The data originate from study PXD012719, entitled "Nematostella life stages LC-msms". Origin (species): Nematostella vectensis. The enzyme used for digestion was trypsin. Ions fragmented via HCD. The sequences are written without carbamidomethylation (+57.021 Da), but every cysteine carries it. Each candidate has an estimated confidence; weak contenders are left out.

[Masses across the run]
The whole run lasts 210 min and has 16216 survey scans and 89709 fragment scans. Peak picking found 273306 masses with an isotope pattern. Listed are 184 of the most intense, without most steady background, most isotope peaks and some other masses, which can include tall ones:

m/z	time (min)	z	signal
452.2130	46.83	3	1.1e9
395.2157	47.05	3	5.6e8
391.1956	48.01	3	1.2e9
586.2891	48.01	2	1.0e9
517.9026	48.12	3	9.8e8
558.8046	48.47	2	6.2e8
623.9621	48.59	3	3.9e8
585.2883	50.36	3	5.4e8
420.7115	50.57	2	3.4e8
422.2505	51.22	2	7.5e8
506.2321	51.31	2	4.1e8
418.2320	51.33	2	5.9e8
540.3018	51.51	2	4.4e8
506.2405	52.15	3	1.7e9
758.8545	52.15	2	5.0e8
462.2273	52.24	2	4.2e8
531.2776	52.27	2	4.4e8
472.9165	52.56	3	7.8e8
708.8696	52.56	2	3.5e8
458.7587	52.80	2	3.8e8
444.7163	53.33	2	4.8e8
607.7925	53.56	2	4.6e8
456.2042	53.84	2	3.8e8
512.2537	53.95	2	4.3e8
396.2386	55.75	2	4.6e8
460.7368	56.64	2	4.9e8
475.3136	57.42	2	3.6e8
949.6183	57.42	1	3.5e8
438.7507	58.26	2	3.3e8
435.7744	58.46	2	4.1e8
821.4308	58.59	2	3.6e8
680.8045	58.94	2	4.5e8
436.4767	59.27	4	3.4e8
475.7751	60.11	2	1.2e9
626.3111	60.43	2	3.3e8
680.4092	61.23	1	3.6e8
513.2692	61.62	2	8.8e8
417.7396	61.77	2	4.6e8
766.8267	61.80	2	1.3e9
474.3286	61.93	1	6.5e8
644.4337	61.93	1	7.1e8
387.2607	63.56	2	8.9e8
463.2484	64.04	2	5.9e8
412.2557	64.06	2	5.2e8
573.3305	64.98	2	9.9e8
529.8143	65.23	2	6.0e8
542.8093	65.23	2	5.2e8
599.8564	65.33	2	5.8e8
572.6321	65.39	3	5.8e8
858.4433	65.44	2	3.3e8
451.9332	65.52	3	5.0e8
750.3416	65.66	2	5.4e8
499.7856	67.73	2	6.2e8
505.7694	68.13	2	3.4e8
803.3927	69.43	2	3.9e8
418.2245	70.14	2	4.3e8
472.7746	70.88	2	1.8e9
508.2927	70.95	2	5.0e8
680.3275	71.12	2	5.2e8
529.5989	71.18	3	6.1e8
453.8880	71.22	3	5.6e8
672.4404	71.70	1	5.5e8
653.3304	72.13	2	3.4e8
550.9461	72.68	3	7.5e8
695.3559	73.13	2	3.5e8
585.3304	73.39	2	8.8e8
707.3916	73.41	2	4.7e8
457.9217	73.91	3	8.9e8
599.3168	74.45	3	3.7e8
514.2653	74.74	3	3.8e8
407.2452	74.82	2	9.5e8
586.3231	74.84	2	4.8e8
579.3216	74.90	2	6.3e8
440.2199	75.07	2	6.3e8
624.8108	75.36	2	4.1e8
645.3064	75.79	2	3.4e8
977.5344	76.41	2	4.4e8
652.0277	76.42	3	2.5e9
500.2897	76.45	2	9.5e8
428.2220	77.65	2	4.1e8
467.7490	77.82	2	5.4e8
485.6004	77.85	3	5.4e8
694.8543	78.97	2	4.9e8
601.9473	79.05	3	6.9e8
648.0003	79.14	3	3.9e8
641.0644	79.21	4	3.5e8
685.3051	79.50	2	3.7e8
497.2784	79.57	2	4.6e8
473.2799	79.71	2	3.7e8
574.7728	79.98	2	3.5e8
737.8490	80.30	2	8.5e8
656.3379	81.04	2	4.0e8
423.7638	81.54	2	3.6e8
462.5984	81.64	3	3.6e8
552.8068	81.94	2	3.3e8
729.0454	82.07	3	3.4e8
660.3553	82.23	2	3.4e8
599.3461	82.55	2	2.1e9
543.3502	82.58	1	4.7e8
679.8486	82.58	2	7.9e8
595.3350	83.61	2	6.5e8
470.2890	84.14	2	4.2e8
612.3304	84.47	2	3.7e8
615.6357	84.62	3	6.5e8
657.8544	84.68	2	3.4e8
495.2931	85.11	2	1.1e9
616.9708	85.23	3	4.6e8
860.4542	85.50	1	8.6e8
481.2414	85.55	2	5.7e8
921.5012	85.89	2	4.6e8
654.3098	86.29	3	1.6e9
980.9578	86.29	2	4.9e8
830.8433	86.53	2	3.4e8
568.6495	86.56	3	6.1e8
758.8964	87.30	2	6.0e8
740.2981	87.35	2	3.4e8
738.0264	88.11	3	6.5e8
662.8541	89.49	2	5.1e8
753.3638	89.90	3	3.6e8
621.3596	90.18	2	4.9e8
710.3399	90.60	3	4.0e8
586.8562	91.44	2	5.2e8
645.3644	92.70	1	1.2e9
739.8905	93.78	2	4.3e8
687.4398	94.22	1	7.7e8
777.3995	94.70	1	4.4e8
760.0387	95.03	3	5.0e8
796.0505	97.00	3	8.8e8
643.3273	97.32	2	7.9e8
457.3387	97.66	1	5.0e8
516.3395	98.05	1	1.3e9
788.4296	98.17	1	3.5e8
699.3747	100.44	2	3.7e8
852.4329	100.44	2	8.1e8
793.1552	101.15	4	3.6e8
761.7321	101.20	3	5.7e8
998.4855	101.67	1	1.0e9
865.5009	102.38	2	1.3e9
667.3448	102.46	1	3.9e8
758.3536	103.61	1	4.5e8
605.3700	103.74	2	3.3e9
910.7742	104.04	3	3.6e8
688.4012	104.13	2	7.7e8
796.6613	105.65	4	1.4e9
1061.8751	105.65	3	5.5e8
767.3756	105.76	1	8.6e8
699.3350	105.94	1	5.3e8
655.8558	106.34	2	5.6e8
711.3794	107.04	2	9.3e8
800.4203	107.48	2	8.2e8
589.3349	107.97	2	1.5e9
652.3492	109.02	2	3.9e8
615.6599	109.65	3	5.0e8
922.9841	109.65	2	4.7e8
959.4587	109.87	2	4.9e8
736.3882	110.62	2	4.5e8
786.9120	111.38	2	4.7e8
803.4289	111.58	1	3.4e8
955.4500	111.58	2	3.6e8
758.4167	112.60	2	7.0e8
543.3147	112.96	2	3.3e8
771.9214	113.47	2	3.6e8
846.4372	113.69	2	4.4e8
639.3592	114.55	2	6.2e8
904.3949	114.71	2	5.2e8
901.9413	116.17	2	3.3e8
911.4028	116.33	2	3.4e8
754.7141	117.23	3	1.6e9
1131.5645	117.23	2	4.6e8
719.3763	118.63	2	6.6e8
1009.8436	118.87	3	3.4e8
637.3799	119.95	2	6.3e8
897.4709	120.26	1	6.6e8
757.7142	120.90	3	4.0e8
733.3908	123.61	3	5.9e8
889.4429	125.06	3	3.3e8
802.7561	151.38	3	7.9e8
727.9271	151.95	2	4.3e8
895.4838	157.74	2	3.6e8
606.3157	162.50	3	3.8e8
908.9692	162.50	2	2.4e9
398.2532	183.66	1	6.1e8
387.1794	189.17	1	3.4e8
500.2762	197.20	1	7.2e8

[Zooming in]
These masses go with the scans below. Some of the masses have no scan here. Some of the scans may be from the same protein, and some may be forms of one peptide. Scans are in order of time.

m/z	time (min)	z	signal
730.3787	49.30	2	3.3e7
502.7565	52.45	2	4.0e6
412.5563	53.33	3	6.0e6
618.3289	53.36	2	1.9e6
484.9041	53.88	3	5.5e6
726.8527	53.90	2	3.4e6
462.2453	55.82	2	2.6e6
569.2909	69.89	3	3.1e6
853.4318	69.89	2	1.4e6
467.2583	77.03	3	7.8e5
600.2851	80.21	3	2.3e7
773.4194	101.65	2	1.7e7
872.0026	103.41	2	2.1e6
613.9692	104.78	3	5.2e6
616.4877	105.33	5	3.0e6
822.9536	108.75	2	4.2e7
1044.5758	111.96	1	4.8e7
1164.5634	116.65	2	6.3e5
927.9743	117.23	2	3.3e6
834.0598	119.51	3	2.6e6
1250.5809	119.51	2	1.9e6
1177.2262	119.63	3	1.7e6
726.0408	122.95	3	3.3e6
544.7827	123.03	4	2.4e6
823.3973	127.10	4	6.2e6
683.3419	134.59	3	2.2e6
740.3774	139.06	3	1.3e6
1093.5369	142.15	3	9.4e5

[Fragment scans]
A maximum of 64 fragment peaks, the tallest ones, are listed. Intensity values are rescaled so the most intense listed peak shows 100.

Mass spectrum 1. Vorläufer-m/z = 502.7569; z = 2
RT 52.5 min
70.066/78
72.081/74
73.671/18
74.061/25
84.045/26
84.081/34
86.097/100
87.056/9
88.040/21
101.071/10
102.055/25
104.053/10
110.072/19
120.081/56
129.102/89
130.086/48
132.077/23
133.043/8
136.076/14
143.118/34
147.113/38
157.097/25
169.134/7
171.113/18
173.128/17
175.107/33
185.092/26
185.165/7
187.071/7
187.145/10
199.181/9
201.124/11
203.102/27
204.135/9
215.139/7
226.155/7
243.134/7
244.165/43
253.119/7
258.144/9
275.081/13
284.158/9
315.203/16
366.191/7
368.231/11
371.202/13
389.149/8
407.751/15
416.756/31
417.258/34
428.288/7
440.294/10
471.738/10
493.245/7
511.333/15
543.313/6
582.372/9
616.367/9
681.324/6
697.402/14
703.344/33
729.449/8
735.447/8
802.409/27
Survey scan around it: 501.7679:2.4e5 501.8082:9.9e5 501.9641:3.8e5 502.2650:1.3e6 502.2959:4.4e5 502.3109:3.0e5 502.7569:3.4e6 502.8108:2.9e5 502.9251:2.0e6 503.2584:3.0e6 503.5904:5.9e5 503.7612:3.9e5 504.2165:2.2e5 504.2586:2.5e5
Peak identities: {"147.11": "y1", "244.17": "y2", "315.20": "y3", "428.29": "y4", "543.31": "y5", "703.34": "y6", "802.41": "y7", "203.10": "b2", "129.10": "y1-H2O", "130.09": "y1-NH3", "226.16": "y2-H2O", "185.09": "b2-H2O", "284.16": "b3-H2O", "74.06": "a1", "175.11": "a2", "173.13": "int. TV-CO", "201.12": "int. TV", "389.15": "int. CDI", "70.07": "imm(P)", "72.08": "imm(V)", "84.08": "imm(K-NH3)", "86.10": "imm(L/I)", "88.04": "imm(D)", "133.04": "imm(C(cam))"}
Sequence: TTVCDIAPK
Posterior probability: 99%
Protein: Tubulin beta chain (NEMVEDRAFT_v1g196813, A7RGG3)

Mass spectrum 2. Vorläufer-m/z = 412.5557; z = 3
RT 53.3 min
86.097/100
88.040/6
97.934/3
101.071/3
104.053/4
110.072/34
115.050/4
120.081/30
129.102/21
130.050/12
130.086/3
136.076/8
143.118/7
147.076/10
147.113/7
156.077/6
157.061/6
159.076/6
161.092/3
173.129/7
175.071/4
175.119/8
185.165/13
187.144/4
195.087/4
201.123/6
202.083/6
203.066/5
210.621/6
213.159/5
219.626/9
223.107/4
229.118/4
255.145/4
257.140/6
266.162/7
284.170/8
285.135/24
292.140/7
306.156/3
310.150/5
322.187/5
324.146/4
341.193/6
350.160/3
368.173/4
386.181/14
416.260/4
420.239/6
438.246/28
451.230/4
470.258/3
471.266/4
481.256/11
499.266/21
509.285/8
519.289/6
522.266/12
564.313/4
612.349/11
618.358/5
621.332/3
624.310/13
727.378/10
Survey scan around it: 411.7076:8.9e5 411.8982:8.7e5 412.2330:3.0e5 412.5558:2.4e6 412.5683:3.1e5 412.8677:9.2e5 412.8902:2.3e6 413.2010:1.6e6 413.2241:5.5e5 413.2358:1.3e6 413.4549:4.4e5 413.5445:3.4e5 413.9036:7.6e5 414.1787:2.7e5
Peak identities: {"147.11": "y1", "284.17": "y2", "341.19": "y3", "438.25": "y4", "219.63": "y4(2+)", "509.29": "y5", "255.15": "y5(2+)", "624.31": "y6", "285.14": "b2", "386.18": "b3", "499.27": "b4", "612.35": "b5", "727.38": "b6", "129.10": "y1-H2O", "130.09": "y1-NH3", "266.16": "y2-H2O", "368.17": "b3-H2O", "481.26": "b4-H2O", "257.14": "a2", "195.09": "int. GH", "201.12": "int. LD-CO", "229.12": "int. LD", "292.14": "int. PGH", "86.10": "imm(L/I)", "88.04": "imm(D)", "110.07": "imm(H)", "120.08": "imm(F)"}
Sequence: HFTLLDAPGHK
Posterior probability: 99%
Protein: Tr-type G domain-containing protein (NEMVEDRAFT_v1g85083, A7RKR5)

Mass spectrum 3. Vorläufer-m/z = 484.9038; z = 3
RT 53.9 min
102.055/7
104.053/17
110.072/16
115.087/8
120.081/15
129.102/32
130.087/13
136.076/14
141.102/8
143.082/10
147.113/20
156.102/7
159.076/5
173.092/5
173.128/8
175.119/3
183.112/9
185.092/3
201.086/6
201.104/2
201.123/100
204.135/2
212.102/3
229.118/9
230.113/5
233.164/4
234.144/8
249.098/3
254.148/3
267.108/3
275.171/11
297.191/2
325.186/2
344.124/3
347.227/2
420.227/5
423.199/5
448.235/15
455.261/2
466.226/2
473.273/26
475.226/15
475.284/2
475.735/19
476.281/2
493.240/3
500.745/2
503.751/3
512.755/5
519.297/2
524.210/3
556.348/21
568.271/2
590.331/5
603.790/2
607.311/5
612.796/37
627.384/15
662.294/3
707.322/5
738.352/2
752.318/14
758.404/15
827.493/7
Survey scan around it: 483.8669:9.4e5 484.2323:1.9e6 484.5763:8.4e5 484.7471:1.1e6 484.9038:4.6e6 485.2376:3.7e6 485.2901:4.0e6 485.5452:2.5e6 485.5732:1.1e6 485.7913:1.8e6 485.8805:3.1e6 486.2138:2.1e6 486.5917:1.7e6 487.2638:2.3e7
Peak identities: {"147.11": "y1", "275.17": "y3", "473.27": "y5", "758.40": "y8", "448.24": "y9(2+)", "512.76": "y10(2+)", "612.80": "y12(2+)", "229.12": "b2", "752.32": "b7", "129.10": "y1-H2O", "130.09": "y1-NH3", "455.26": "y5-H2O", "503.75": "y10-H2O(2+)", "568.27": "y11-H2O(2+)", "603.79": "y12-H2O(2+)", "201.12": "a2", "159.08": "int. TG", "173.09": "int. AE-CO", "201.09": "int. AE", "212.10": "int. TGA-H2O", "230.11": "int. TGA", "249.10": "int. EH-H2O", "267.11": "int. EH", "423.20": "int. HGID", "102.06": "imm(E)", "110.07": "imm(H)"}
Sequence: DIAEEHGIDPTGAK
Posterior probability: 99%
Protein: Tubulin beta chain (NEMVEDRAFT_v1g196813, A7RGG3)

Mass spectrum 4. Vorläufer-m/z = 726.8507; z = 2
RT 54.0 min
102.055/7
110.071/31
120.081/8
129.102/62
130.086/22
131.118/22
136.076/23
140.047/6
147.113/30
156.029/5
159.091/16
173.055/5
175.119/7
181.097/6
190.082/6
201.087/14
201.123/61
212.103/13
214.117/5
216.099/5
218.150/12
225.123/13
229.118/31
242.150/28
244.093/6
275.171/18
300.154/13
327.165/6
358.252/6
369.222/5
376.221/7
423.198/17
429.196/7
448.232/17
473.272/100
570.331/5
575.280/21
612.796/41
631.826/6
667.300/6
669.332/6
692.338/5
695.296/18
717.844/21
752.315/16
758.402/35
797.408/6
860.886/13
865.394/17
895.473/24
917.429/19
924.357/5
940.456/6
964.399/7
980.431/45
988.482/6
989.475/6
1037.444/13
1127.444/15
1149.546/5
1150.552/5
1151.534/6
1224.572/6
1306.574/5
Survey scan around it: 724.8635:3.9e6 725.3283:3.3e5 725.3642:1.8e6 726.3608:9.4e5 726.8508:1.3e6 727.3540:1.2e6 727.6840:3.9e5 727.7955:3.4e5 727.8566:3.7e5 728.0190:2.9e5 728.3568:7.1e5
The same neutral mass as scan 3, at another charge and at about the same time. Shared peaks include scan 3's b2, b7, y1, y3, y5, y8, y9(2+) and y12(2+).
Peak identities: {"147.11": "y1", "218.15": "y2", "275.17": "y3", "376.22": "y4", "473.27": "y5", "758.40": "y8", "895.47": "y9", "448.23": "y9(2+)", "1224.57": "y12", "612.80": "y12(2+)", "669.33": "y13(2+)", "229.12": "b2", "300.15": "b3", "429.20": "b4", "695.30": "b6", "752.32": "b7", "865.39": "b8", "980.43": "b9", "1306.57": "b13", "129.10": "y1-H2O", "130.09": "y1-NH3", "201.12": "a2", "667.30": "a6", "717.84": "precursor-H2O(2+)", "201.09": "int. AE", "327.17": "int. PTGA", "423.20": "int. HGID", "102.06": "imm(E)", "110.07": "imm(H)"}
Sequence: DIAEEHGIDPTGAK
Posterior probability: 99%
Protein: Tubulin beta chain (NEMVEDRAFT_v1g196813, A7RGG3)

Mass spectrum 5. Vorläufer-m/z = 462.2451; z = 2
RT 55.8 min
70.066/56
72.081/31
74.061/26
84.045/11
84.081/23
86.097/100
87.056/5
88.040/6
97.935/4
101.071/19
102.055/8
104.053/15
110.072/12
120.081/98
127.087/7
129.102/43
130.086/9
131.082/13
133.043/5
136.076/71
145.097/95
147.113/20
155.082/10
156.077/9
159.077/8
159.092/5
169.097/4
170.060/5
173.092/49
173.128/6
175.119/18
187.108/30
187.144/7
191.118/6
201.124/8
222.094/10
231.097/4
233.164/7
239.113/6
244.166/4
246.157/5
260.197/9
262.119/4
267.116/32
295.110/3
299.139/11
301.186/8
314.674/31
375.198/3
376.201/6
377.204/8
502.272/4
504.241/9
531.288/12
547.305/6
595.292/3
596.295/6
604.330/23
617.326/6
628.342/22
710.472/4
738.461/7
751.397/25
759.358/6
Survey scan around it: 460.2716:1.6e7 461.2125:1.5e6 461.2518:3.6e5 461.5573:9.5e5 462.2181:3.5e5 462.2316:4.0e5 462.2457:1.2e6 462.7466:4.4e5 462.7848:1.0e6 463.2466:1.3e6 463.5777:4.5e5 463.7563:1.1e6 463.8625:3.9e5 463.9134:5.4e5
Peak identities: {"147.11": "y1", "377.20": "y3", "547.31": "y5", "604.33": "y6", "751.40": "y7", "376.20": "y7(2+)", "173.09": "b2", "129.10": "y1-H2O", "130.09": "y1-NH3", "155.08": "b2-H2O", "74.06": "a1", "145.10": "a2", "231.10": "int. TE", "262.12": "int. FGG", "84.05": "imm(E-H2O)", "84.08": "imm(K-NH3)", "86.10": "imm(L/I)", "102.06": "imm(E)", "120.08": "imm(F)"}
Sequence: TAFGGLTEK
Posterior probability: 99%
Protein: Dipeptidyl peptidase 3 (dpp3, A7RZW4)

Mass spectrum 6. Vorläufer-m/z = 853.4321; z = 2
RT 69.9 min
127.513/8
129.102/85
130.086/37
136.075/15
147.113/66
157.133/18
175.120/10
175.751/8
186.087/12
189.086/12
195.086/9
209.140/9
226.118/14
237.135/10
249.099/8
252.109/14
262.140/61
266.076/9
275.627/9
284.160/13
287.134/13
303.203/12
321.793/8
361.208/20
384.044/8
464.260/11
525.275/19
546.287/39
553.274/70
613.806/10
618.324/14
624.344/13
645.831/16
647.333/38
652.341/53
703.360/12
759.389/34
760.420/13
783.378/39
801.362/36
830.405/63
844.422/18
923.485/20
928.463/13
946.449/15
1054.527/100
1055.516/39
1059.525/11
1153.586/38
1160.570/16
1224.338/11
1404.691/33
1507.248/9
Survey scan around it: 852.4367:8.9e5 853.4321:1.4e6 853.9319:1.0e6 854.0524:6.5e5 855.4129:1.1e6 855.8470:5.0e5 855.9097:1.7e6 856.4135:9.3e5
Peak identities: {"147.11": "y1", "262.14": "y2", "361.21": "y3", "546.29": "y5", "647.33": "y6", "760.42": "y7", "923.49": "y8", "1054.53": "y9", "1153.59": "y10", "645.83": "y11(2+)", "1404.69": "y13", "759.39": "y14(2+)", "189.09": "b2", "553.27": "b6", "652.34": "b7", "783.38": "b8", "946.45": "b9", "1059.53": "b10", "1160.57": "b11", "129.10": "y1-H2O", "130.09": "y1-NH3", "284.16": "b3-H2O", "525.28": "a6", "624.34": "a7", "844.42": "precursor-H2O(2+)", "186.09": "int. GQ", "195.09": "int. GH", "209.14": "int. HV-CO", "237.14": "int. HV", "252.11": "int. GGH", "287.13": "int. TGQ", "136.08": "imm(Y)"}
Sequence: STIGGHVMYLTGQVDK
Posterior probability: 99%
Protein: Tr-type G domain-containing protein (NEMVEDRAFT_v1g85083, A7RKR5)

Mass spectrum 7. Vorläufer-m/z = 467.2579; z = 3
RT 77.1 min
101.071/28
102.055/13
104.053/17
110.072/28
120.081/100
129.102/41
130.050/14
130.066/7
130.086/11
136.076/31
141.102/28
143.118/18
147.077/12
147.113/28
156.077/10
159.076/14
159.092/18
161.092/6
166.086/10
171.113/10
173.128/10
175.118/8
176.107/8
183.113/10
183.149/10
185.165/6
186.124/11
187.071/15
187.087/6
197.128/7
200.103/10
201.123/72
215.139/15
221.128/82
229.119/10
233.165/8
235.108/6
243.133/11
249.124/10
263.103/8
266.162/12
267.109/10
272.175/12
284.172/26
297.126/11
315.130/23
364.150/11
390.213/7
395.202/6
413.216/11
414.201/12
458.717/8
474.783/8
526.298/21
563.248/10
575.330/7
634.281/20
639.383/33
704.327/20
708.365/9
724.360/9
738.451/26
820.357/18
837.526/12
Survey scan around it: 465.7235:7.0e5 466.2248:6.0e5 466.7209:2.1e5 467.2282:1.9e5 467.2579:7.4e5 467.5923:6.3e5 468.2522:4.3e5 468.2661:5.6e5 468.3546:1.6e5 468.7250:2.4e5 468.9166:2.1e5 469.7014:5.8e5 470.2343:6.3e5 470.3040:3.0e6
Peak identities: {"147.11": "y1", "284.17": "y2", "413.22": "y3", "526.30": "y4", "639.38": "y5", "738.45": "y6", "837.53": "y7", "249.12": "b2", "364.15": "b3", "563.25": "b5", "129.10": "y1-H2O", "130.09": "y1-NH3", "266.16": "y2-H2O", "395.20": "y3-H2O", "474.78": "y8-NH3(2+)", "221.13": "a2", "315.13": "int. DAQ", "414.20": "int. DAQV", "101.07": "imm(Q)", "102.06": "imm(E)", "110.07": "imm(H)", "120.08": "imm(F)"}
Sequence: TFDAQVVILEHK
Posterior probability: 99%
Protein: Tr-type G domain-containing protein (NEMVEDRAFT_v1g85083, A7RKR5)

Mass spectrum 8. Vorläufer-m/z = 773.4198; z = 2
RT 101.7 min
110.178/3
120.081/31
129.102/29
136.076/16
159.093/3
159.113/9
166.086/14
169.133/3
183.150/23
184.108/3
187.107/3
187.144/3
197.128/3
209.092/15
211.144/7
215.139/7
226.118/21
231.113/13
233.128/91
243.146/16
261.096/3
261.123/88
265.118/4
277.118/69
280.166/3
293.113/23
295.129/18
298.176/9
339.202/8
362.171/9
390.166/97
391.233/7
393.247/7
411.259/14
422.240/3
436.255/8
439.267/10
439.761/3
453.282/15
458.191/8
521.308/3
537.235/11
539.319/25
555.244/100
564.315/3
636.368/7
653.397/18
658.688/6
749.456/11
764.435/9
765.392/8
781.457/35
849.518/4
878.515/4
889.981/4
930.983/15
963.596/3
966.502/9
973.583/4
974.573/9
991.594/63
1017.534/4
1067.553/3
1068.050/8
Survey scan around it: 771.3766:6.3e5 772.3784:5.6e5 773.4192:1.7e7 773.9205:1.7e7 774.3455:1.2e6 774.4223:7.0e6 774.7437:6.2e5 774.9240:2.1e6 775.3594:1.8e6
Peak identities: {"166.09": "y1", "295.13": "y2", "458.19": "y3", "555.24": "y4", "765.39": "y6", "243.15": "b2", "439.27": "b4", "653.40": "b6", "781.46": "b7", "391.23": "b7(2+)", "878.52": "b8", "439.76": "b8(2+)", "991.59": "b9", "277.12": "y2-H2O", "537.24": "y4-H2O", "226.12": "b2-NH3", "422.24": "b4-NH3", "636.37": "b6-NH3", "764.44": "b7-NH3", "973.58": "b9-H2O", "974.57": "b9-NH3", "963.60": "a9", "169.13": "int. PV-CO", "183.15": "int. PI-CO", "187.14": "int. TL-CO", "197.13": "int. PV", "211.14": "int. PI", "215.14": "int. TL", "233.13": "int. PY-CO", "261.12": "int. PY", "265.12": "int. YE-CO", "280.17": "int. PVT-H2O", "293.11": "int. YE", "298.18": "int. PVT", "339.20": "int. LQP", "390.17": "int. PYE", "411.26": "int. PVTL", "436.26": "int. QPIP", "539.32": "int. PVTLQ", "120.08": "imm(F)", "136.08": "imm(Y)"}
Sequence: NKPVTLQPIPYEF
Posterior probability: 99%
Protein: Large ribosomal subunit protein eL21 (NEMVEDRAFT_v1g237086, A7SBD1)

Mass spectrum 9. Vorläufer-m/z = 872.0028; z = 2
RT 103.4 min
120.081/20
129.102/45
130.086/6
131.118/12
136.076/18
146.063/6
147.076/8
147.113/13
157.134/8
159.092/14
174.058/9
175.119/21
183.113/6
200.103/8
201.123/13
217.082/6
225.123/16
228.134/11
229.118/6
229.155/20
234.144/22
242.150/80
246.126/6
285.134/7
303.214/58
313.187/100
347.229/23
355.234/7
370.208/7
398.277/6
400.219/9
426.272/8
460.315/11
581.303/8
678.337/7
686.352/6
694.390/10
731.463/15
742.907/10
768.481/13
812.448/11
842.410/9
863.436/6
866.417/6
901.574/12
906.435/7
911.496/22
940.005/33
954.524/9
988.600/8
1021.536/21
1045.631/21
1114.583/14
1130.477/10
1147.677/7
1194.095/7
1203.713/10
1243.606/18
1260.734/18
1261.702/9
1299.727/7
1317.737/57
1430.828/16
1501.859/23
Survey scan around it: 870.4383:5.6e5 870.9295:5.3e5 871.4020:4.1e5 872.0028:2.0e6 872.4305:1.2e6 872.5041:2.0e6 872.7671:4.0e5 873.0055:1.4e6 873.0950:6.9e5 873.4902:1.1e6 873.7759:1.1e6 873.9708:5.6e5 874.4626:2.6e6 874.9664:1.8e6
Peak identities: {"147.11": "y1", "234.14": "y2", "347.23": "y3", "460.32": "y4", "731.46": "y7", "901.57": "y9", "988.60": "y10", "1045.63": "y11", "1317.74": "y15", "1430.83": "y16", "1501.86": "y17", "242.15": "b2", "313.19": "b3", "426.27": "b4", "129.10": "y1-H2O", "130.09": "y1-NH3", "1299.73": "y15-H2O", "225.12": "b2-NH3", "398.28": "a4", "183.11": "int. LS-H2O", "200.10": "int. QA", "201.12": "int. LS", "228.13": "int. LGG", "370.21": "int. QALG"}
Sequence: IQALGGGTGSGLGTLILSK
Posterior probability: 99%
Protein: Tubulin beta chain (NEMVEDRAFT_v1g196813, A7RGG3)

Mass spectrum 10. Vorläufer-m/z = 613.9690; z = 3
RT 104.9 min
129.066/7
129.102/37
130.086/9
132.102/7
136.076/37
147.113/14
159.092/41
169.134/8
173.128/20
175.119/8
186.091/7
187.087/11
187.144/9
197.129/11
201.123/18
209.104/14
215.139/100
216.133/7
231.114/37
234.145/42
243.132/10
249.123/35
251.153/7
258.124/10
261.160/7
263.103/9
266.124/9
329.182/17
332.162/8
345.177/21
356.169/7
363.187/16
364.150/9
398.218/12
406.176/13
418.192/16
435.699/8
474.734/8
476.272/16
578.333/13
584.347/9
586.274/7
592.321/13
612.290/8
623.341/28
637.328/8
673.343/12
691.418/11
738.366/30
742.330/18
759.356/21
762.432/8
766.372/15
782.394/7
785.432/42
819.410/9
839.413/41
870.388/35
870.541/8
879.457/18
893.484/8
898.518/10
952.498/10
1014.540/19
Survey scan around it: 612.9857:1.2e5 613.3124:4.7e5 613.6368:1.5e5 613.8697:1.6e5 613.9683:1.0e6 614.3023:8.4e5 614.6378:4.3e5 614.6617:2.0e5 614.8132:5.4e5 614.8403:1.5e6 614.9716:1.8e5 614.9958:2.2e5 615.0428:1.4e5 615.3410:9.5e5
Peak identities: {"147.11": "y1", "234.15": "y2", "363.19": "y3", "476.27": "y4", "623.34": "y5", "738.37": "y6", "839.41": "y7", "952.50": "y8", "673.34": "y11(2+)", "782.39": "y13(2+)", "129.10": "y1-H2O", "130.09": "y1-NH3", "216.13": "y2-H2O", "345.18": "y3-H2O", "406.18": "b3-H2O", "742.33": "b6-H2O", "870.39": "b7-H2O", "435.70": "b7-H2O(2+)", "249.12": "a2", "356.17": "int. FAH", "364.15": "int. TDF"}
Sequence: EFFAHQQLTDFLESK
Posterior probability: 99%
Protein: Peptidase M20 domain-containing protein 2 (NEMVEDRAFT_v1g227851, A7RFH7)

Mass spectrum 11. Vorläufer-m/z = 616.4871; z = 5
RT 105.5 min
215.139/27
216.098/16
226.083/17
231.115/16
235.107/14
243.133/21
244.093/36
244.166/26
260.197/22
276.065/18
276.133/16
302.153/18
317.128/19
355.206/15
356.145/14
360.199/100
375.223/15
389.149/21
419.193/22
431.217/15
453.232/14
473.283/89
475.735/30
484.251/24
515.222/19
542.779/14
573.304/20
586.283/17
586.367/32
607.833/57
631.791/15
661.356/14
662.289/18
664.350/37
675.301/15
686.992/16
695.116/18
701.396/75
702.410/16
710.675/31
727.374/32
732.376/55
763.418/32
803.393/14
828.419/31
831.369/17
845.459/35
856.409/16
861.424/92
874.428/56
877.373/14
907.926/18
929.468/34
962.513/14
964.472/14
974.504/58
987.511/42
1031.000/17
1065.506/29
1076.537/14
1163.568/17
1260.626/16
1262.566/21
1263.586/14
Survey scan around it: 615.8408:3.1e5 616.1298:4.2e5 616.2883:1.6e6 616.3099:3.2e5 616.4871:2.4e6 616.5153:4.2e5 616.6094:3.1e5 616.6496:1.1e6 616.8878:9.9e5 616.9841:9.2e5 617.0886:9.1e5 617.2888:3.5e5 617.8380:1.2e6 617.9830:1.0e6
Peak identities: {"355.21": "y3", "484.25": "y4", "727.37": "y7", "243.13": "y7(3+)", "828.42": "y8", "929.47": "y9", "1076.54": "y10", "1163.57": "y11", "907.93": "y16(2+)", "964.47": "y17(2+)", "686.99": "y18(3+)", "1065.51": "y19(2+)", "710.68": "y19(3+)", "276.13": "b3", "1263.59": "b12"}
Sequence: GFASNENEVAMLDHYVHSFTTGSVEAHK selected as M+1
Posterior probability: 80%
Protein: Dipeptidyl peptidase 3 (dpp3, A7RZW4), if the peptide is right

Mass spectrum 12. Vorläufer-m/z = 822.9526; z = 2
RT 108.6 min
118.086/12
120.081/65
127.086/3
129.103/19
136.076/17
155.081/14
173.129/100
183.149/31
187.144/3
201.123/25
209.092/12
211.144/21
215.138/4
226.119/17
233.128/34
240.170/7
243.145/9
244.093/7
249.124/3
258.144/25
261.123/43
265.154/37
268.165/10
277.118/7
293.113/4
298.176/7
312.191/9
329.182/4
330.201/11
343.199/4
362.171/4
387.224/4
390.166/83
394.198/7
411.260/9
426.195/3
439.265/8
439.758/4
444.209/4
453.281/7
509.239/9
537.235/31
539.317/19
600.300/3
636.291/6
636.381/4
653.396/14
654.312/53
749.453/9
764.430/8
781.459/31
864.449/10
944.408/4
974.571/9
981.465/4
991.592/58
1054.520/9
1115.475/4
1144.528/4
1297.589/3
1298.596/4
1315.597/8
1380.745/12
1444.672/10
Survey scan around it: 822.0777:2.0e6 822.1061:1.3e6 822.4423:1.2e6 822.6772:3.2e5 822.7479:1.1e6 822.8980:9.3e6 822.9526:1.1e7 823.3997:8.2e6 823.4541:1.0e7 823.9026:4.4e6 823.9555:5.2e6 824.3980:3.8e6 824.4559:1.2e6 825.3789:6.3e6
Relative to scan 8, the neutral mass is about 99.07 Da heavier. Shared peaks include that scan's b2, b4, b6, b7, b8(2+) and b9. Shifted by that mass: scan 8's y1 to 265.15 (y2 here), y2 to 394.20 (y3 here), y4 to 654.31 (y5 here), y6 to 864.45 (y7 here).
Peak identities: {"118.09": "y1", "265.15": "y2", "394.20": "y3", "654.31": "y5", "864.45": "y7", "243.15": "b2", "439.27": "b4", "653.40": "b6", "781.46": "b7", "439.76": "b8(2+)", "991.59": "b9", "1380.75": "b12", "226.12": "b2-NH3", "764.43": "b7-NH3", "974.57": "b9-NH3", "298.18": "int. PVT", "343.20": "int. TLQ", "390.17": "int. PYE", "411.26": "int. PVTL", "537.24": "int. PYEF", "539.32": "int. PVTLQ", "600.30": "int. PIPYE", "120.08": "imm(F)", "136.08": "imm(Y)"}
Sequence: NKPVTLQPIPYEFV
Posterior probability: 99%
Protein: Large ribosomal subunit protein eL21 (NEMVEDRAFT_v1g237086, A7SBD1)

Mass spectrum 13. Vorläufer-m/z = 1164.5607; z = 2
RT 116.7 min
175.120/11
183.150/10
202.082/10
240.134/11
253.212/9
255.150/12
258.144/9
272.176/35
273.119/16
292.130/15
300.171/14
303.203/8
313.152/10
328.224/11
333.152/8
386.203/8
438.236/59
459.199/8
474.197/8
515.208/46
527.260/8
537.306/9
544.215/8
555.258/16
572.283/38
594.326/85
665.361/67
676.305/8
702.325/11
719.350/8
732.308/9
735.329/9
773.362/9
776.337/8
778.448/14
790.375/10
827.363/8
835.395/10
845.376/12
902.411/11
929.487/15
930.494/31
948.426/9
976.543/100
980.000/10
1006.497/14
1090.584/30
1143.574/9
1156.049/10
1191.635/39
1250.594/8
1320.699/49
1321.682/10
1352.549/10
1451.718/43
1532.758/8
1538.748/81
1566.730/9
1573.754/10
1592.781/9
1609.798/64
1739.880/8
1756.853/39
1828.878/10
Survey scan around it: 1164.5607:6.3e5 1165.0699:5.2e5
Peak identities: {"438.24": "y3", "537.31": "y4", "594.33": "y5", "665.36": "y6", "778.45": "y7", "976.54": "y9", "1090.58": "y10", "1191.64": "y11", "1451.72": "y13", "1538.75": "y14", "1609.80": "y15", "1756.85": "y16", "300.17": "b2", "572.28": "b5", "719.35": "b6", "258.14": "y2-NH3", "555.26": "b5-NH3", "702.33": "b6-NH3", "773.36": "b7-NH3", "272.18": "a2", "1156.05": "precursor-NH3(2+)", "202.08": "int. SN", "273.12": "int. SNA", "292.13": "int. YQ", "313.15": "int. TNP", "386.20": "int. LSNA"}
Sequence: WLSNAFASMETNPTLAGVYQK
Posterior probability: 90%
Protein: Peptidase M20 domain-containing protein 2 (NEMVEDRAFT_v1g227851, A7RFH7)

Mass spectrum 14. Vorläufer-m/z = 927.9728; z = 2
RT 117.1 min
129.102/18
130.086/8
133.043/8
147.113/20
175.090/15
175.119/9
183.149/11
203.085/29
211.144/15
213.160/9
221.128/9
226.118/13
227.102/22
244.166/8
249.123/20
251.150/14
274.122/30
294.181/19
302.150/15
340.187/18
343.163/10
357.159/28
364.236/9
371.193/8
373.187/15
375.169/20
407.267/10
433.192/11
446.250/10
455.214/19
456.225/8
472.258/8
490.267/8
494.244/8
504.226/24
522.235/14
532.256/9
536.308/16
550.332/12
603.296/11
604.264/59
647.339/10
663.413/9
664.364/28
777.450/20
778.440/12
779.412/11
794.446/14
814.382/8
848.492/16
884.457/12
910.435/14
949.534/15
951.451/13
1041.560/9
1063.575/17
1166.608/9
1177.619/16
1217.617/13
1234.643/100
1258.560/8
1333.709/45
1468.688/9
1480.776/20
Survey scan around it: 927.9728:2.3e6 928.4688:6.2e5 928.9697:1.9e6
Peak identities: {"147.11": "y1", "294.18": "y2", "407.27": "y3", "536.31": "y4", "664.36": "y5", "777.45": "y6", "848.49": "y7", "949.53": "y8", "1063.58": "y9", "1177.62": "y10", "1234.64": "y11", "1333.71": "y12", "1480.78": "y13", "203.09": "b2", "274.12": "b3", "375.17": "b4", "522.24": "b5", "129.10": "y1-H2O", "130.09": "y1-NH3", "647.34": "y5-NH3", "1217.62": "y11-NH3", "357.16": "b4-H2O", "504.23": "b5-H2O", "603.30": "b6-H2O", "175.09": "a2", "494.24": "a5", "221.13": "int. TF-CO", "249.12": "int. TF", "371.19": "int. IQE"}
Sequence: MAATFVGNNTAIQELFK
Posterior probability: 99%
Protein: Tubulin beta chain (NEMVEDRAFT_v1g196813, A7RGG3)

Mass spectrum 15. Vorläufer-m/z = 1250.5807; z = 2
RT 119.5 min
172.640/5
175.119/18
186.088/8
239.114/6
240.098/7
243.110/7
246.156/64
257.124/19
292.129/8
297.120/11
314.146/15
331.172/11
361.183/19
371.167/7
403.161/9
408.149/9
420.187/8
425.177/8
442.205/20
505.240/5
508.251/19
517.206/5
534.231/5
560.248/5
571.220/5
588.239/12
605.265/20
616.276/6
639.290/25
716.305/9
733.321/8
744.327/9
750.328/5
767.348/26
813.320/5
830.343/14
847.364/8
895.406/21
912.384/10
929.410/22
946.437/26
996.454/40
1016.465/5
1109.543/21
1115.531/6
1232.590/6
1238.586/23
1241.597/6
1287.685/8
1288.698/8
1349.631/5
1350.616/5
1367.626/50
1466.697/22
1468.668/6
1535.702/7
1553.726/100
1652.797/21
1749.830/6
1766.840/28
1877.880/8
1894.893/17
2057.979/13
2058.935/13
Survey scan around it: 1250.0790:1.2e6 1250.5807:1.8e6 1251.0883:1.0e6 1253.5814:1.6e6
Peak identities: {"175.12": "y1", "246.16": "y2", "361.18": "y3", "508.25": "y4", "639.29": "y5", "767.35": "y6", "895.41": "y7", "996.45": "y8", "1109.54": "y9", "1238.59": "y10", "1367.63": "y11", "1466.70": "y12", "1553.73": "y13", "1652.80": "y14", "1766.84": "y15", "1894.89": "y16", "2057.98": "y17", "186.09": "b2", "314.15": "b3", "442.21": "b4", "605.27": "b5", "733.32": "b6", "847.36": "b7", "946.44": "b8", "750.33": "y6-NH3", "1349.63": "y11-H2O", "1535.70": "y13-H2O", "1749.83": "y15-NH3", "1877.88": "y16-NH3", "297.12": "b3-NH3", "425.18": "b4-NH3", "588.24": "b5-NH3", "716.31": "b6-NH3", "830.34": "b7-NH3", "929.41": "b8-NH3", "243.11": "int. NQ", "257.12": "int. QQ", "292.13": "int. QY", "371.17": "int. NQQ", "420.19": "int. QQY", "505.24": "int. YQNV", "534.23": "int. NQQY"}
Sequence: ANQQYQNVSVEELTQQMFDAR selected as M+1
Posterior probability: 99%
Protein: Tubulin beta chain (NEMVEDRAFT_v1g196813, A7RGG3)

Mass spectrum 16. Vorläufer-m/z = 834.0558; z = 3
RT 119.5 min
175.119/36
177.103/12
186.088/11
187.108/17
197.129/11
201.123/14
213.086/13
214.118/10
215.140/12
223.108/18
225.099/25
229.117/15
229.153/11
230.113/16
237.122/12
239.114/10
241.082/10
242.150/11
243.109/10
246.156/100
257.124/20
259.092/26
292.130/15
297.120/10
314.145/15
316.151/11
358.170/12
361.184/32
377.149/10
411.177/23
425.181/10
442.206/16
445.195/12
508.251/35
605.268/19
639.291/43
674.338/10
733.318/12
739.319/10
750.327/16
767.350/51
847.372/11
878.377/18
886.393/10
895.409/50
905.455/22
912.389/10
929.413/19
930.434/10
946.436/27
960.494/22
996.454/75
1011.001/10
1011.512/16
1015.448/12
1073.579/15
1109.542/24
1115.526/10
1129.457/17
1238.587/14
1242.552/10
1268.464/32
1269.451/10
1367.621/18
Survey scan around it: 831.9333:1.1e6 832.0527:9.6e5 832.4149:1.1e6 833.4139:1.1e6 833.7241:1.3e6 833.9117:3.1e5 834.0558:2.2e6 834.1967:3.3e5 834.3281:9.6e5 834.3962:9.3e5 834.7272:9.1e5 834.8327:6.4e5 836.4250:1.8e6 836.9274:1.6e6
Peak identities: {"175.12": "y1", "246.16": "y2", "361.18": "y3", "508.25": "y4", "639.29": "y5", "767.35": "y6", "895.41": "y7", "996.45": "y8", "1109.54": "y9", "1238.59": "y10", "1367.62": "y11", "186.09": "b2", "314.15": "b3", "442.21": "b4", "605.27": "b5", "733.32": "b6", "847.37": "b7", "946.44": "b8", "750.33": "y6-NH3", "878.38": "y7-NH3", "297.12": "b3-NH3", "425.18": "b4-NH3", "929.41": "b8-NH3", "1015.45": "b9-H2O", "187.11": "int. VS", "197.13": "int. LT-H2O", "201.12": "int. VE-CO", "214.12": "int. NV", "215.14": "int. LT", "229.12": "int. VE", "230.11": "int. TQ", "241.08": "int. EE-H2O", "243.11": "int. NQ", "257.12": "int. QQ", "259.09": "int. EE", "292.13": "int. QY", "316.15": "int. SVE", "358.17": "int. TQQ", "445.20": "int. SVEE"}
Sequence: ANQQYQNVSVEELTQQMFDAR selected as M+1
Posterior probability: 99%
Protein: Tubulin beta chain (NEMVEDRAFT_v1g196813, A7RGG3)

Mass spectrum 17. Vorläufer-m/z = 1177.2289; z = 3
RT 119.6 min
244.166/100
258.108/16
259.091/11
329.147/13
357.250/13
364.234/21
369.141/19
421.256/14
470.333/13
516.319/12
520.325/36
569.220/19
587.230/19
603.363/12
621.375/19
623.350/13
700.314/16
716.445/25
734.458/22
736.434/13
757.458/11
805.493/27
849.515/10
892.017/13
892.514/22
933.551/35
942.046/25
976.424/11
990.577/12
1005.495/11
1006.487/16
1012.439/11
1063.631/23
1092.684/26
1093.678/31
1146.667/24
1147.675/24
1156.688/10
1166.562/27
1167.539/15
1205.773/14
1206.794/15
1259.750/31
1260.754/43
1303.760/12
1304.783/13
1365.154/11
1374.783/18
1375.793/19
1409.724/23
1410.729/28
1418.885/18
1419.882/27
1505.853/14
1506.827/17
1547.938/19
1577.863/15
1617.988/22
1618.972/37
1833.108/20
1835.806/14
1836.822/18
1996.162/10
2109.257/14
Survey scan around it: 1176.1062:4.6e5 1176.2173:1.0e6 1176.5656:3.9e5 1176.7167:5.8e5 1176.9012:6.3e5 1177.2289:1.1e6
Peak identities: {"244.17": "y2", "1005.50": "y8", "1409.72": "y12", "1365.15": "y25(2+)", "259.09": "b2", "587.23": "b5", "700.31": "b6", "369.14": "b3-H2O", "569.22": "b5-H2O", "1410.73": "y12 13C"}
Sequence: EEQEAIVDGSTDMGN(+0.98)VTLEVPGIHPLYCIDPK selected as M+2
Posterior probability: 50%
Also possible: EEQEAIVDGSTDMGNVTLEVPGIHPLYCIDPK selected as M+3, 10%
The extra dalton could be deamidation or an isotope peak.
Protein: Peptidase M20 domain-containing protein 2 (NEMVEDRAFT_v1g227851, A7RFH7), if the peptide is right

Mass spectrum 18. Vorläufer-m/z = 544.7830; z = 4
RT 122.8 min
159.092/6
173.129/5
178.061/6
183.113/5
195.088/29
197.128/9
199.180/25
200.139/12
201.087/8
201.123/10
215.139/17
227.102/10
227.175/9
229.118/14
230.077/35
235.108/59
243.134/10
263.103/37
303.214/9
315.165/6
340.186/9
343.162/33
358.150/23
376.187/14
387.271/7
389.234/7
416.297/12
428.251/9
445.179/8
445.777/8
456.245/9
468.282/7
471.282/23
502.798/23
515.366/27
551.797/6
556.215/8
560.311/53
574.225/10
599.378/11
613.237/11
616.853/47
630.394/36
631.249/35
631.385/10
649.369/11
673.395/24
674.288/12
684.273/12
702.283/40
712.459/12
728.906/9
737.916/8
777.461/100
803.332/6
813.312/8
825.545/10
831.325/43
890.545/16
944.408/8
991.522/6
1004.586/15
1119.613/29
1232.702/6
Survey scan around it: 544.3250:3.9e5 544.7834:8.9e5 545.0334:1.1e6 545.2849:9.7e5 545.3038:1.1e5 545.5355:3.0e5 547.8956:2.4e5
Peak identities: {"303.21": "y2", "416.30": "y3", "515.37": "y4", "630.39": "y5", "777.46": "y6", "389.23": "y6(2+)", "890.55": "y7", "445.78": "y7(2+)", "1004.59": "y8", "502.80": "y8(2+)", "1119.61": "y9", "560.31": "y9(2+)", "1232.70": "y10", "616.85": "y10(2+)", "673.40": "y11(2+)", "737.92": "y12(2+)", "991.52": "y17(2+)", "195.09": "b2", "358.15": "b3", "445.18": "b4", "574.23": "b5", "631.25": "b6", "702.28": "b7", "831.33": "b8", "944.41": "b9", "200.14": "y3-NH3(2+)", "551.80": "y9-NH3(2+)", "728.91": "y12-H2O(2+)", "556.22": "b5-H2O", "613.24": "b6-H2O", "684.27": "b7-H2O", "813.31": "b8-H2O", "674.29": "a7", "803.33": "a8", "199.18": "int. LI-CO", "201.09": "int. AE", "201.12": "int. ID-CO", "215.14": "int. EL-CO", "227.18": "int. LI", "229.12": "int. ID", "230.08": "int. DN", "235.11": "int. FD-CO", "243.13": "int. EL", "263.10": "int. FD", "343.16": "int. IDN", "376.19": "int. IFD", "456.25": "int. LIDN"}
Sequence: GHYSEGAELIDNIFDVLRK
Posterior probability: 99%
Protein: Tubulin beta chain (NEMVEDRAFT_v1g196813, A7RGG3)

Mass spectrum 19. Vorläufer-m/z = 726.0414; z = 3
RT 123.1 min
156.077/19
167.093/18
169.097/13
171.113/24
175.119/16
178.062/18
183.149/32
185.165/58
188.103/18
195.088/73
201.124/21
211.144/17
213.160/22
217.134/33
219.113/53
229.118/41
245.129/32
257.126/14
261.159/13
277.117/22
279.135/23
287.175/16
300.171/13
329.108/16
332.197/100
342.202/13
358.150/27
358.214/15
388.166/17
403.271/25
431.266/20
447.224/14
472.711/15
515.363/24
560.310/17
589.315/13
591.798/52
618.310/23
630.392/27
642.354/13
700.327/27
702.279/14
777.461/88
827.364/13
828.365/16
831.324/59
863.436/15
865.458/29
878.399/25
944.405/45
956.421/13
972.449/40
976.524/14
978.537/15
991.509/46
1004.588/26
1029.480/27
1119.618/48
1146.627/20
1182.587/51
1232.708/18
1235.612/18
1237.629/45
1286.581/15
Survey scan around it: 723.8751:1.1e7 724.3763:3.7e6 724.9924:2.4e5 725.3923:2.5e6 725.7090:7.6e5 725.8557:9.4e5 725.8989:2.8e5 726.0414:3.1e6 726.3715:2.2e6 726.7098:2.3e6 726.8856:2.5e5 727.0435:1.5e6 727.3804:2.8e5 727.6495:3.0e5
The same neutral mass as scan 18, at another charge and at about the same time. Recurring here: that scan's y4, y5, y6, y8, y9, y9(2+), y10 and y17(2+).
Peak identities: {"515.36": "y4", "630.39": "y5", "777.46": "y6", "1004.59": "y8", "1119.62": "y9", "560.31": "y9(2+)", "1232.71": "y10", "991.51": "y17(2+)", "195.09": "b2", "358.15": "b3", "702.28": "b7", "831.32": "b8", "944.41": "b9", "472.71": "b9(2+)", "1286.58": "b12", "700.33": "b13(2+)", "167.09": "a2", "342.20": "int. LID"}
Sequence: GHYSEGAELIDNIFDVLRK
Posterior probability: 99%
Protein: Tubulin beta chain (NEMVEDRAFT_v1g196813, A7RGG3)

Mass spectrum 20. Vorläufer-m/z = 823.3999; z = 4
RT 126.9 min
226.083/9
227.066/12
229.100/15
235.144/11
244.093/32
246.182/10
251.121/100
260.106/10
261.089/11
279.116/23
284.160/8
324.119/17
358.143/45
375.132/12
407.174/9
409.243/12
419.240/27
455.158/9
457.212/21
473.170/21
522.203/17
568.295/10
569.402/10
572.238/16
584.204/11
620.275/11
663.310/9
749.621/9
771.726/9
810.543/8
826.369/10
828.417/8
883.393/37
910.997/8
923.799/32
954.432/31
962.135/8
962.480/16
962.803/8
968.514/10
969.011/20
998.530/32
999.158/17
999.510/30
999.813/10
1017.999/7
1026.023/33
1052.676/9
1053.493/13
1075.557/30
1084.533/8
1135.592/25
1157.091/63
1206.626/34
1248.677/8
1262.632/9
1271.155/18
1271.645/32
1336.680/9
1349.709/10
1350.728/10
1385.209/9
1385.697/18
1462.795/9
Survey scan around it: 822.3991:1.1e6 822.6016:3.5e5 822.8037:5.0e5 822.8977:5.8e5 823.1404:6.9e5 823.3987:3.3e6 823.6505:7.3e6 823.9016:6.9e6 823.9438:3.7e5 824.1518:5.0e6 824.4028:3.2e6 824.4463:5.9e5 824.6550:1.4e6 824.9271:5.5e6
Peak identities: {"246.18": "y2", "409.24": "y3", "828.42": "y6", "998.53": "y8", "1135.59": "y9", "568.30": "y9(2+)", "1248.68": "y10", "1349.71": "y11", "1462.80": "y12", "911.00": "y15(2+)", "968.51": "y16(2+)", "1026.02": "y17(2+)", "1075.56": "y18(2+)", "1157.09": "y19(2+)", "771.73": "y19(3+)", "1206.63": "y20(2+)", "1271.16": "y21(2+)", "1336.68": "y22(2+)", "1385.21": "y23(2+)", "923.80": "y23(3+)", "962.14": "y24(3+)", "279.12": "b2", "407.17": "b3", "522.20": "b4", "1262.63": "y21-NH3(2+)", "251.12": "a2", "229.10": "int. PM", "244.09": "int. QD", "260.11": "int. MQ", "261.09": "int. ME", "358.14": "int. PME", "375.13": "int. MQD", "457.21": "int. PMEV", "473.17": "int. DPME", "620.28": "int. PMEVY", "969.01": "y16(2+) 13C"}
Sequence: FMQDPMEVYVDDETKLTLHGLQQYYVK
Posterior probability: 99%
Protein: RNA helicase (NEMVEDRAFT_v1g236766, A7RYW1)

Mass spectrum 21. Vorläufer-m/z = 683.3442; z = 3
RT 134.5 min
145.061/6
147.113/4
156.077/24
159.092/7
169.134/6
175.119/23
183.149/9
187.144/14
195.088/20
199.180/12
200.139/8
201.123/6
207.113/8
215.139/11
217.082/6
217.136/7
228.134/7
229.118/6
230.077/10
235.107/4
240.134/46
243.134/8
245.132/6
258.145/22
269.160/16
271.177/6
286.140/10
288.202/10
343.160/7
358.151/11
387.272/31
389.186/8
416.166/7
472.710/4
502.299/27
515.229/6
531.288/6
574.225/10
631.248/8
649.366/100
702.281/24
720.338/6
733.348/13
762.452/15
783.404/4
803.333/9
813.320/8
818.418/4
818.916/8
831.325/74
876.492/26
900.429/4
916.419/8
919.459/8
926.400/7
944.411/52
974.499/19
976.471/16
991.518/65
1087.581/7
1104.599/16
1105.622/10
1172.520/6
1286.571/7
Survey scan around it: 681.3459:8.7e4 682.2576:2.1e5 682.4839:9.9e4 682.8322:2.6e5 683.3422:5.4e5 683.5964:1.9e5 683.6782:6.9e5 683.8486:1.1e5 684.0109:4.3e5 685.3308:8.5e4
Relative to scan 19, this peptide measures about 128.09 Da lighter. The peaks in common include scan 19's b2, b3, b7, b8, b9, b9(2+) and b12. Shifted by that mass: scan 19's y4 to 387.27 (y3 here), y5 to 502.30 (y4 here), y6 to 649.37 (y5 here), y8 to 876.49 (y7 here), y9 to 991.52 (y8 here).
Peak identities: {"175.12": "y1", "288.20": "y2", "387.27": "y3", "502.30": "y4", "649.37": "y5", "762.45": "y6", "876.49": "y7", "991.52": "y8", "1104.60": "y9", "195.09": "b2", "358.15": "b3", "574.23": "b5", "631.25": "b6", "702.28": "b7", "831.33": "b8", "416.17": "b8(2+)", "944.41": "b9", "472.71": "b9(2+)", "1172.52": "b11", "1286.57": "b12", "271.18": "y2-NH3", "974.50": "y8-NH3", "1087.58": "y9-NH3", "813.32": "b8-H2O", "926.40": "b9-H2O", "803.33": "a8", "916.42": "a9", "200.14": "int. NI-CO", "201.12": "int. ID-CO", "215.14": "int. EL-CO", "217.08": "int. SE", "228.13": "int. NI", "229.12": "int. ID", "230.08": "int. DN", "243.13": "int. EL", "343.16": "int. IDN"}
Sequence: GHYSEGAELIDNIFDVLR
Posterior probability: 99%
Protein: Tubulin beta chain (NEMVEDRAFT_v1g196813, A7RGG3)

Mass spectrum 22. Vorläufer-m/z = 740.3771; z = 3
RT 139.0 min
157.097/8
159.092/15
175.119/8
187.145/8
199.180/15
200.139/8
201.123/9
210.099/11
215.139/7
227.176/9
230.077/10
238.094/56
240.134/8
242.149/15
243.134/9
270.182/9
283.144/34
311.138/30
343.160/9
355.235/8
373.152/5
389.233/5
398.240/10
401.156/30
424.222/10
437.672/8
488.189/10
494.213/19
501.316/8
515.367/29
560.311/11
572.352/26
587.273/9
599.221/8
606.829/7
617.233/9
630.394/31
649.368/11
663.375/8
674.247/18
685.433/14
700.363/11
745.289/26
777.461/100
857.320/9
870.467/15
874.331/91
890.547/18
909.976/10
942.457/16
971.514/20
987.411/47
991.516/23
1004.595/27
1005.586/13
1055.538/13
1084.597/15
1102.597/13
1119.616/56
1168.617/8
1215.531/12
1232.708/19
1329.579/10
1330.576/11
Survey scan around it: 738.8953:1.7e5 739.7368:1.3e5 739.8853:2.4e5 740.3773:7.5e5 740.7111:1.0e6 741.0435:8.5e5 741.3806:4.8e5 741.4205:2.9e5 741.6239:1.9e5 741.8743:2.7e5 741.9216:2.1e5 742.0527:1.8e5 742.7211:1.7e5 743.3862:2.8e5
Against scan 18, this peptide measures about 43.01 Da heavier. Shared peaks include scan 18's y6, y6(2+), y7, y8, y9, y9(2+), y10 and y17(2+). Shifted by that mass: scan 18's b2 to 238.09, b3 to 401.16, b4 to 488.19, b5 to 617.23, b6 to 674.25.
Peak identities: {"515.37": "y4", "630.39": "y5", "777.46": "y6", "389.23": "y6(2+)", "890.55": "y7", "1004.60": "y8", "1119.62": "y9", "560.31": "y9(2+)", "1232.71": "y10", "909.98": "y16(2+)", "991.52": "y17(2+)", "238.09": "b2", "401.16": "b3", "488.19": "b4", "617.23": "b5", "674.25": "b6", "745.29": "b7", "373.15": "b7(2+)", "874.33": "b8", "437.67": "b8(2+)", "987.41": "b9", "494.21": "b9(2+)", "1215.53": "b11", "1329.58": "b12", "200.14": "y3-NH3(2+)", "1102.60": "y9-NH3", "599.22": "b5-H2O", "210.10": "a2", "199.18": "int. LI-CO", "215.14": "int. EL-CO", "227.18": "int. LI", "230.08": "int. DN", "243.13": "int. EL", "343.16": "int. IDN", "1330.58": "b12 13C"}
Sequence: (+43.01)-GHYSEGAELIDNIFDVLRK
Posterior probability: 85%
Protein: Tubulin beta chain (NEMVEDRAFT_v1g196813, A7RGG3)

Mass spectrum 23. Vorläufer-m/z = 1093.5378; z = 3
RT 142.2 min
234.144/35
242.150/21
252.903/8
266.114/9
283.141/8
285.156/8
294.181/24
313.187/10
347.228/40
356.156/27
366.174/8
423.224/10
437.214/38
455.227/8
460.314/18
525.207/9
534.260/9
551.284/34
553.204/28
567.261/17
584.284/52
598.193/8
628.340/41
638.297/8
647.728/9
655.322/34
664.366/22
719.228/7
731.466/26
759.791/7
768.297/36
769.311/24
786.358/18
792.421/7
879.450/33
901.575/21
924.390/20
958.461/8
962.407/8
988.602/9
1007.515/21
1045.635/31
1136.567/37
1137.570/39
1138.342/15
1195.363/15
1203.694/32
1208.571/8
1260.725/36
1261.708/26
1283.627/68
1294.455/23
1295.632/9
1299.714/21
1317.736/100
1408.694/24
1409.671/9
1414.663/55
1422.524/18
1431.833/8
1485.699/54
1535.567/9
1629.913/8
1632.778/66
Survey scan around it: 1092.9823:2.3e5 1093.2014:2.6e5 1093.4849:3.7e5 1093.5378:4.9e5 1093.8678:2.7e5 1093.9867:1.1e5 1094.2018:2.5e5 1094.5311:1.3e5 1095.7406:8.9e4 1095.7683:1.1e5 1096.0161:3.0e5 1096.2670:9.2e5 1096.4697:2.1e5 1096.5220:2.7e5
Peak identities: {"234.14": "y2", "347.23": "y3", "460.31": "y4", "731.47": "y7", "901.58": "y9", "988.60": "y10", "1045.64": "y11", "1203.69": "y13", "1260.73": "y14", "1317.74": "y15", "1629.91": "y18", "719.23": "b6", "1138.34": "b9", "1195.36": "b10", "1294.46": "b11", "1422.52": "b12", "1535.57": "b13", "1299.71": "y15-H2O", "1408.69": "y28-H2O(2+)", "242.15": "int. ALG", "285.16": "int. QGV", "313.19": "int. IQA"}
Sequence: EAENCDCMQGVQLIQALGGGTGSGLGTLILSK selected as M+1
Posterior probability: 98%
Protein: Tubulin beta chain (NEMVEDRAFT_v1g196813, A7RGG3)

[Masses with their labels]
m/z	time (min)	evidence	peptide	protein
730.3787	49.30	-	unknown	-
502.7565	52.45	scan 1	TTVCDIAPK	Tubulin beta chain (A7RGG3)
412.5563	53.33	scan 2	HFTLLDAPGHK	Tr-type G domain-containing protein (A7RKR5)
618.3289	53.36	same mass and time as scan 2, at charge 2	HFTLLDAPGHK	Tr-type G domain-containing protein (A7RKR5)
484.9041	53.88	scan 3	DIAEEHGIDPTGAK	Tubulin beta chain (A7RGG3)
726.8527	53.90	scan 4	DIAEEHGIDPTGAK	Tubulin beta chain (A7RGG3)
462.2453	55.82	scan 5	TAFGGLTEK	dpp3
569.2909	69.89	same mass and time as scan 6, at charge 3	STIGGHVMYLTGQVDK	Tr-type G domain-containing protein (A7RKR5)
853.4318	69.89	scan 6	STIGGHVMYLTGQVDK	Tr-type G domain-containing protein (A7RKR5)
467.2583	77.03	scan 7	TFDAQVVILEHK	Tr-type G domain-containing protein (A7RKR5)
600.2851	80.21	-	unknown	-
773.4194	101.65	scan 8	NKPVTLQPIPYEF	Large ribosomal subunit protein eL21 (A7SBD1)
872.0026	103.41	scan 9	IQALGGGTGSGLGTLILSK	Tubulin beta chain (A7RGG3)
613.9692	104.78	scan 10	EFFAHQQLTDFLESK	Peptidase M20 domain-containing protein 2 (A7RFH7)
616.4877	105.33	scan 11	GFASNENEVAMLDHYVHSFTTGSVEAHK selected as M+1 (uncertain)	dpp3, if the peptide is right
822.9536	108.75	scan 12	NKPVTLQPIPYEFV	Large ribosomal subunit protein eL21 (A7SBD1)
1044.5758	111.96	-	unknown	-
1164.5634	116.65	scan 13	WLSNAFASMETNPTLAGVYQK	Peptidase M20 domain-containing protein 2 (A7RFH7)
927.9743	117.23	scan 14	MAATFVGNNTAIQELFK	Tubulin beta chain (A7RGG3)
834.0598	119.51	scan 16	ANQQYQNVSVEELTQQMFDAR selected as M+1	Tubulin beta chain (A7RGG3)
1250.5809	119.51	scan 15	ANQQYQNVSVEELTQQMFDAR selected as M+1	Tubulin beta chain (A7RGG3)
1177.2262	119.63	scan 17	EEQEAIVDGSTDMGN(+0.98)VTLEVPGIHPLYCIDPK selected as M+2 (only a guess)	Peptidase M20 domain-containing protein 2 (A7RFH7), if the peptide is right
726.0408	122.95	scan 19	GHYSEGAELIDNIFDVLRK	Tubulin beta chain (A7RGG3)
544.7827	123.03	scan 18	GHYSEGAELIDNIFDVLRK	Tubulin beta chain (A7RGG3)
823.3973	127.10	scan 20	FMQDPMEVYVDDETKLTLHGLQQYYVK	RNA helicase (A7RYW1)
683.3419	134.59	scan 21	GHYSEGAELIDNIFDVLR	Tubulin beta chain (A7RGG3)
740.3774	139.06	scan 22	(+43.01)-GHYSEGAELIDNIFDVLRK	Tubulin beta chain (A7RGG3)
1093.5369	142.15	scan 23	EAENCDCMQGVQLIQALGGGTGSGLGTLILSK selected as M+1	Tubulin beta chain (A7RGG3)

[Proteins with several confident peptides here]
- Scans 1, 3, 4, 9, 14, 15, 16, 18, 19, 21, 22 and 23: 8 peptides of Tubulin beta chain (NEMVEDRAFT_v1g196813, A7RGG3). These scans cover residues 23-36, 106-156, 279-299, 353-361 and 365-381 of its 446 residues.
- Scans 2, 6 and 7: 3 peptides of Tr-type G domain-containing protein (NEMVEDRAFT_v1g85083, A7RKR5). These scans cover residues 43-58, 108-118 and 349-360 of its 453 residues.
- Scans 8 and 12: 2 peptides of Large ribosomal subunit protein eL21 (NEMVEDRAFT_v1g237086, A7SBD1). These scans cover residues 146-159 of its 160 residues.
- Scans 10 and 13: 2 peptides of Peptidase M20 domain-containing protein 2 (NEMVEDRAFT_v1g227851, A7RFH7). These scans cover residues 39-53 and 277-297 of its 398 residues. Scan 17 may belong here too.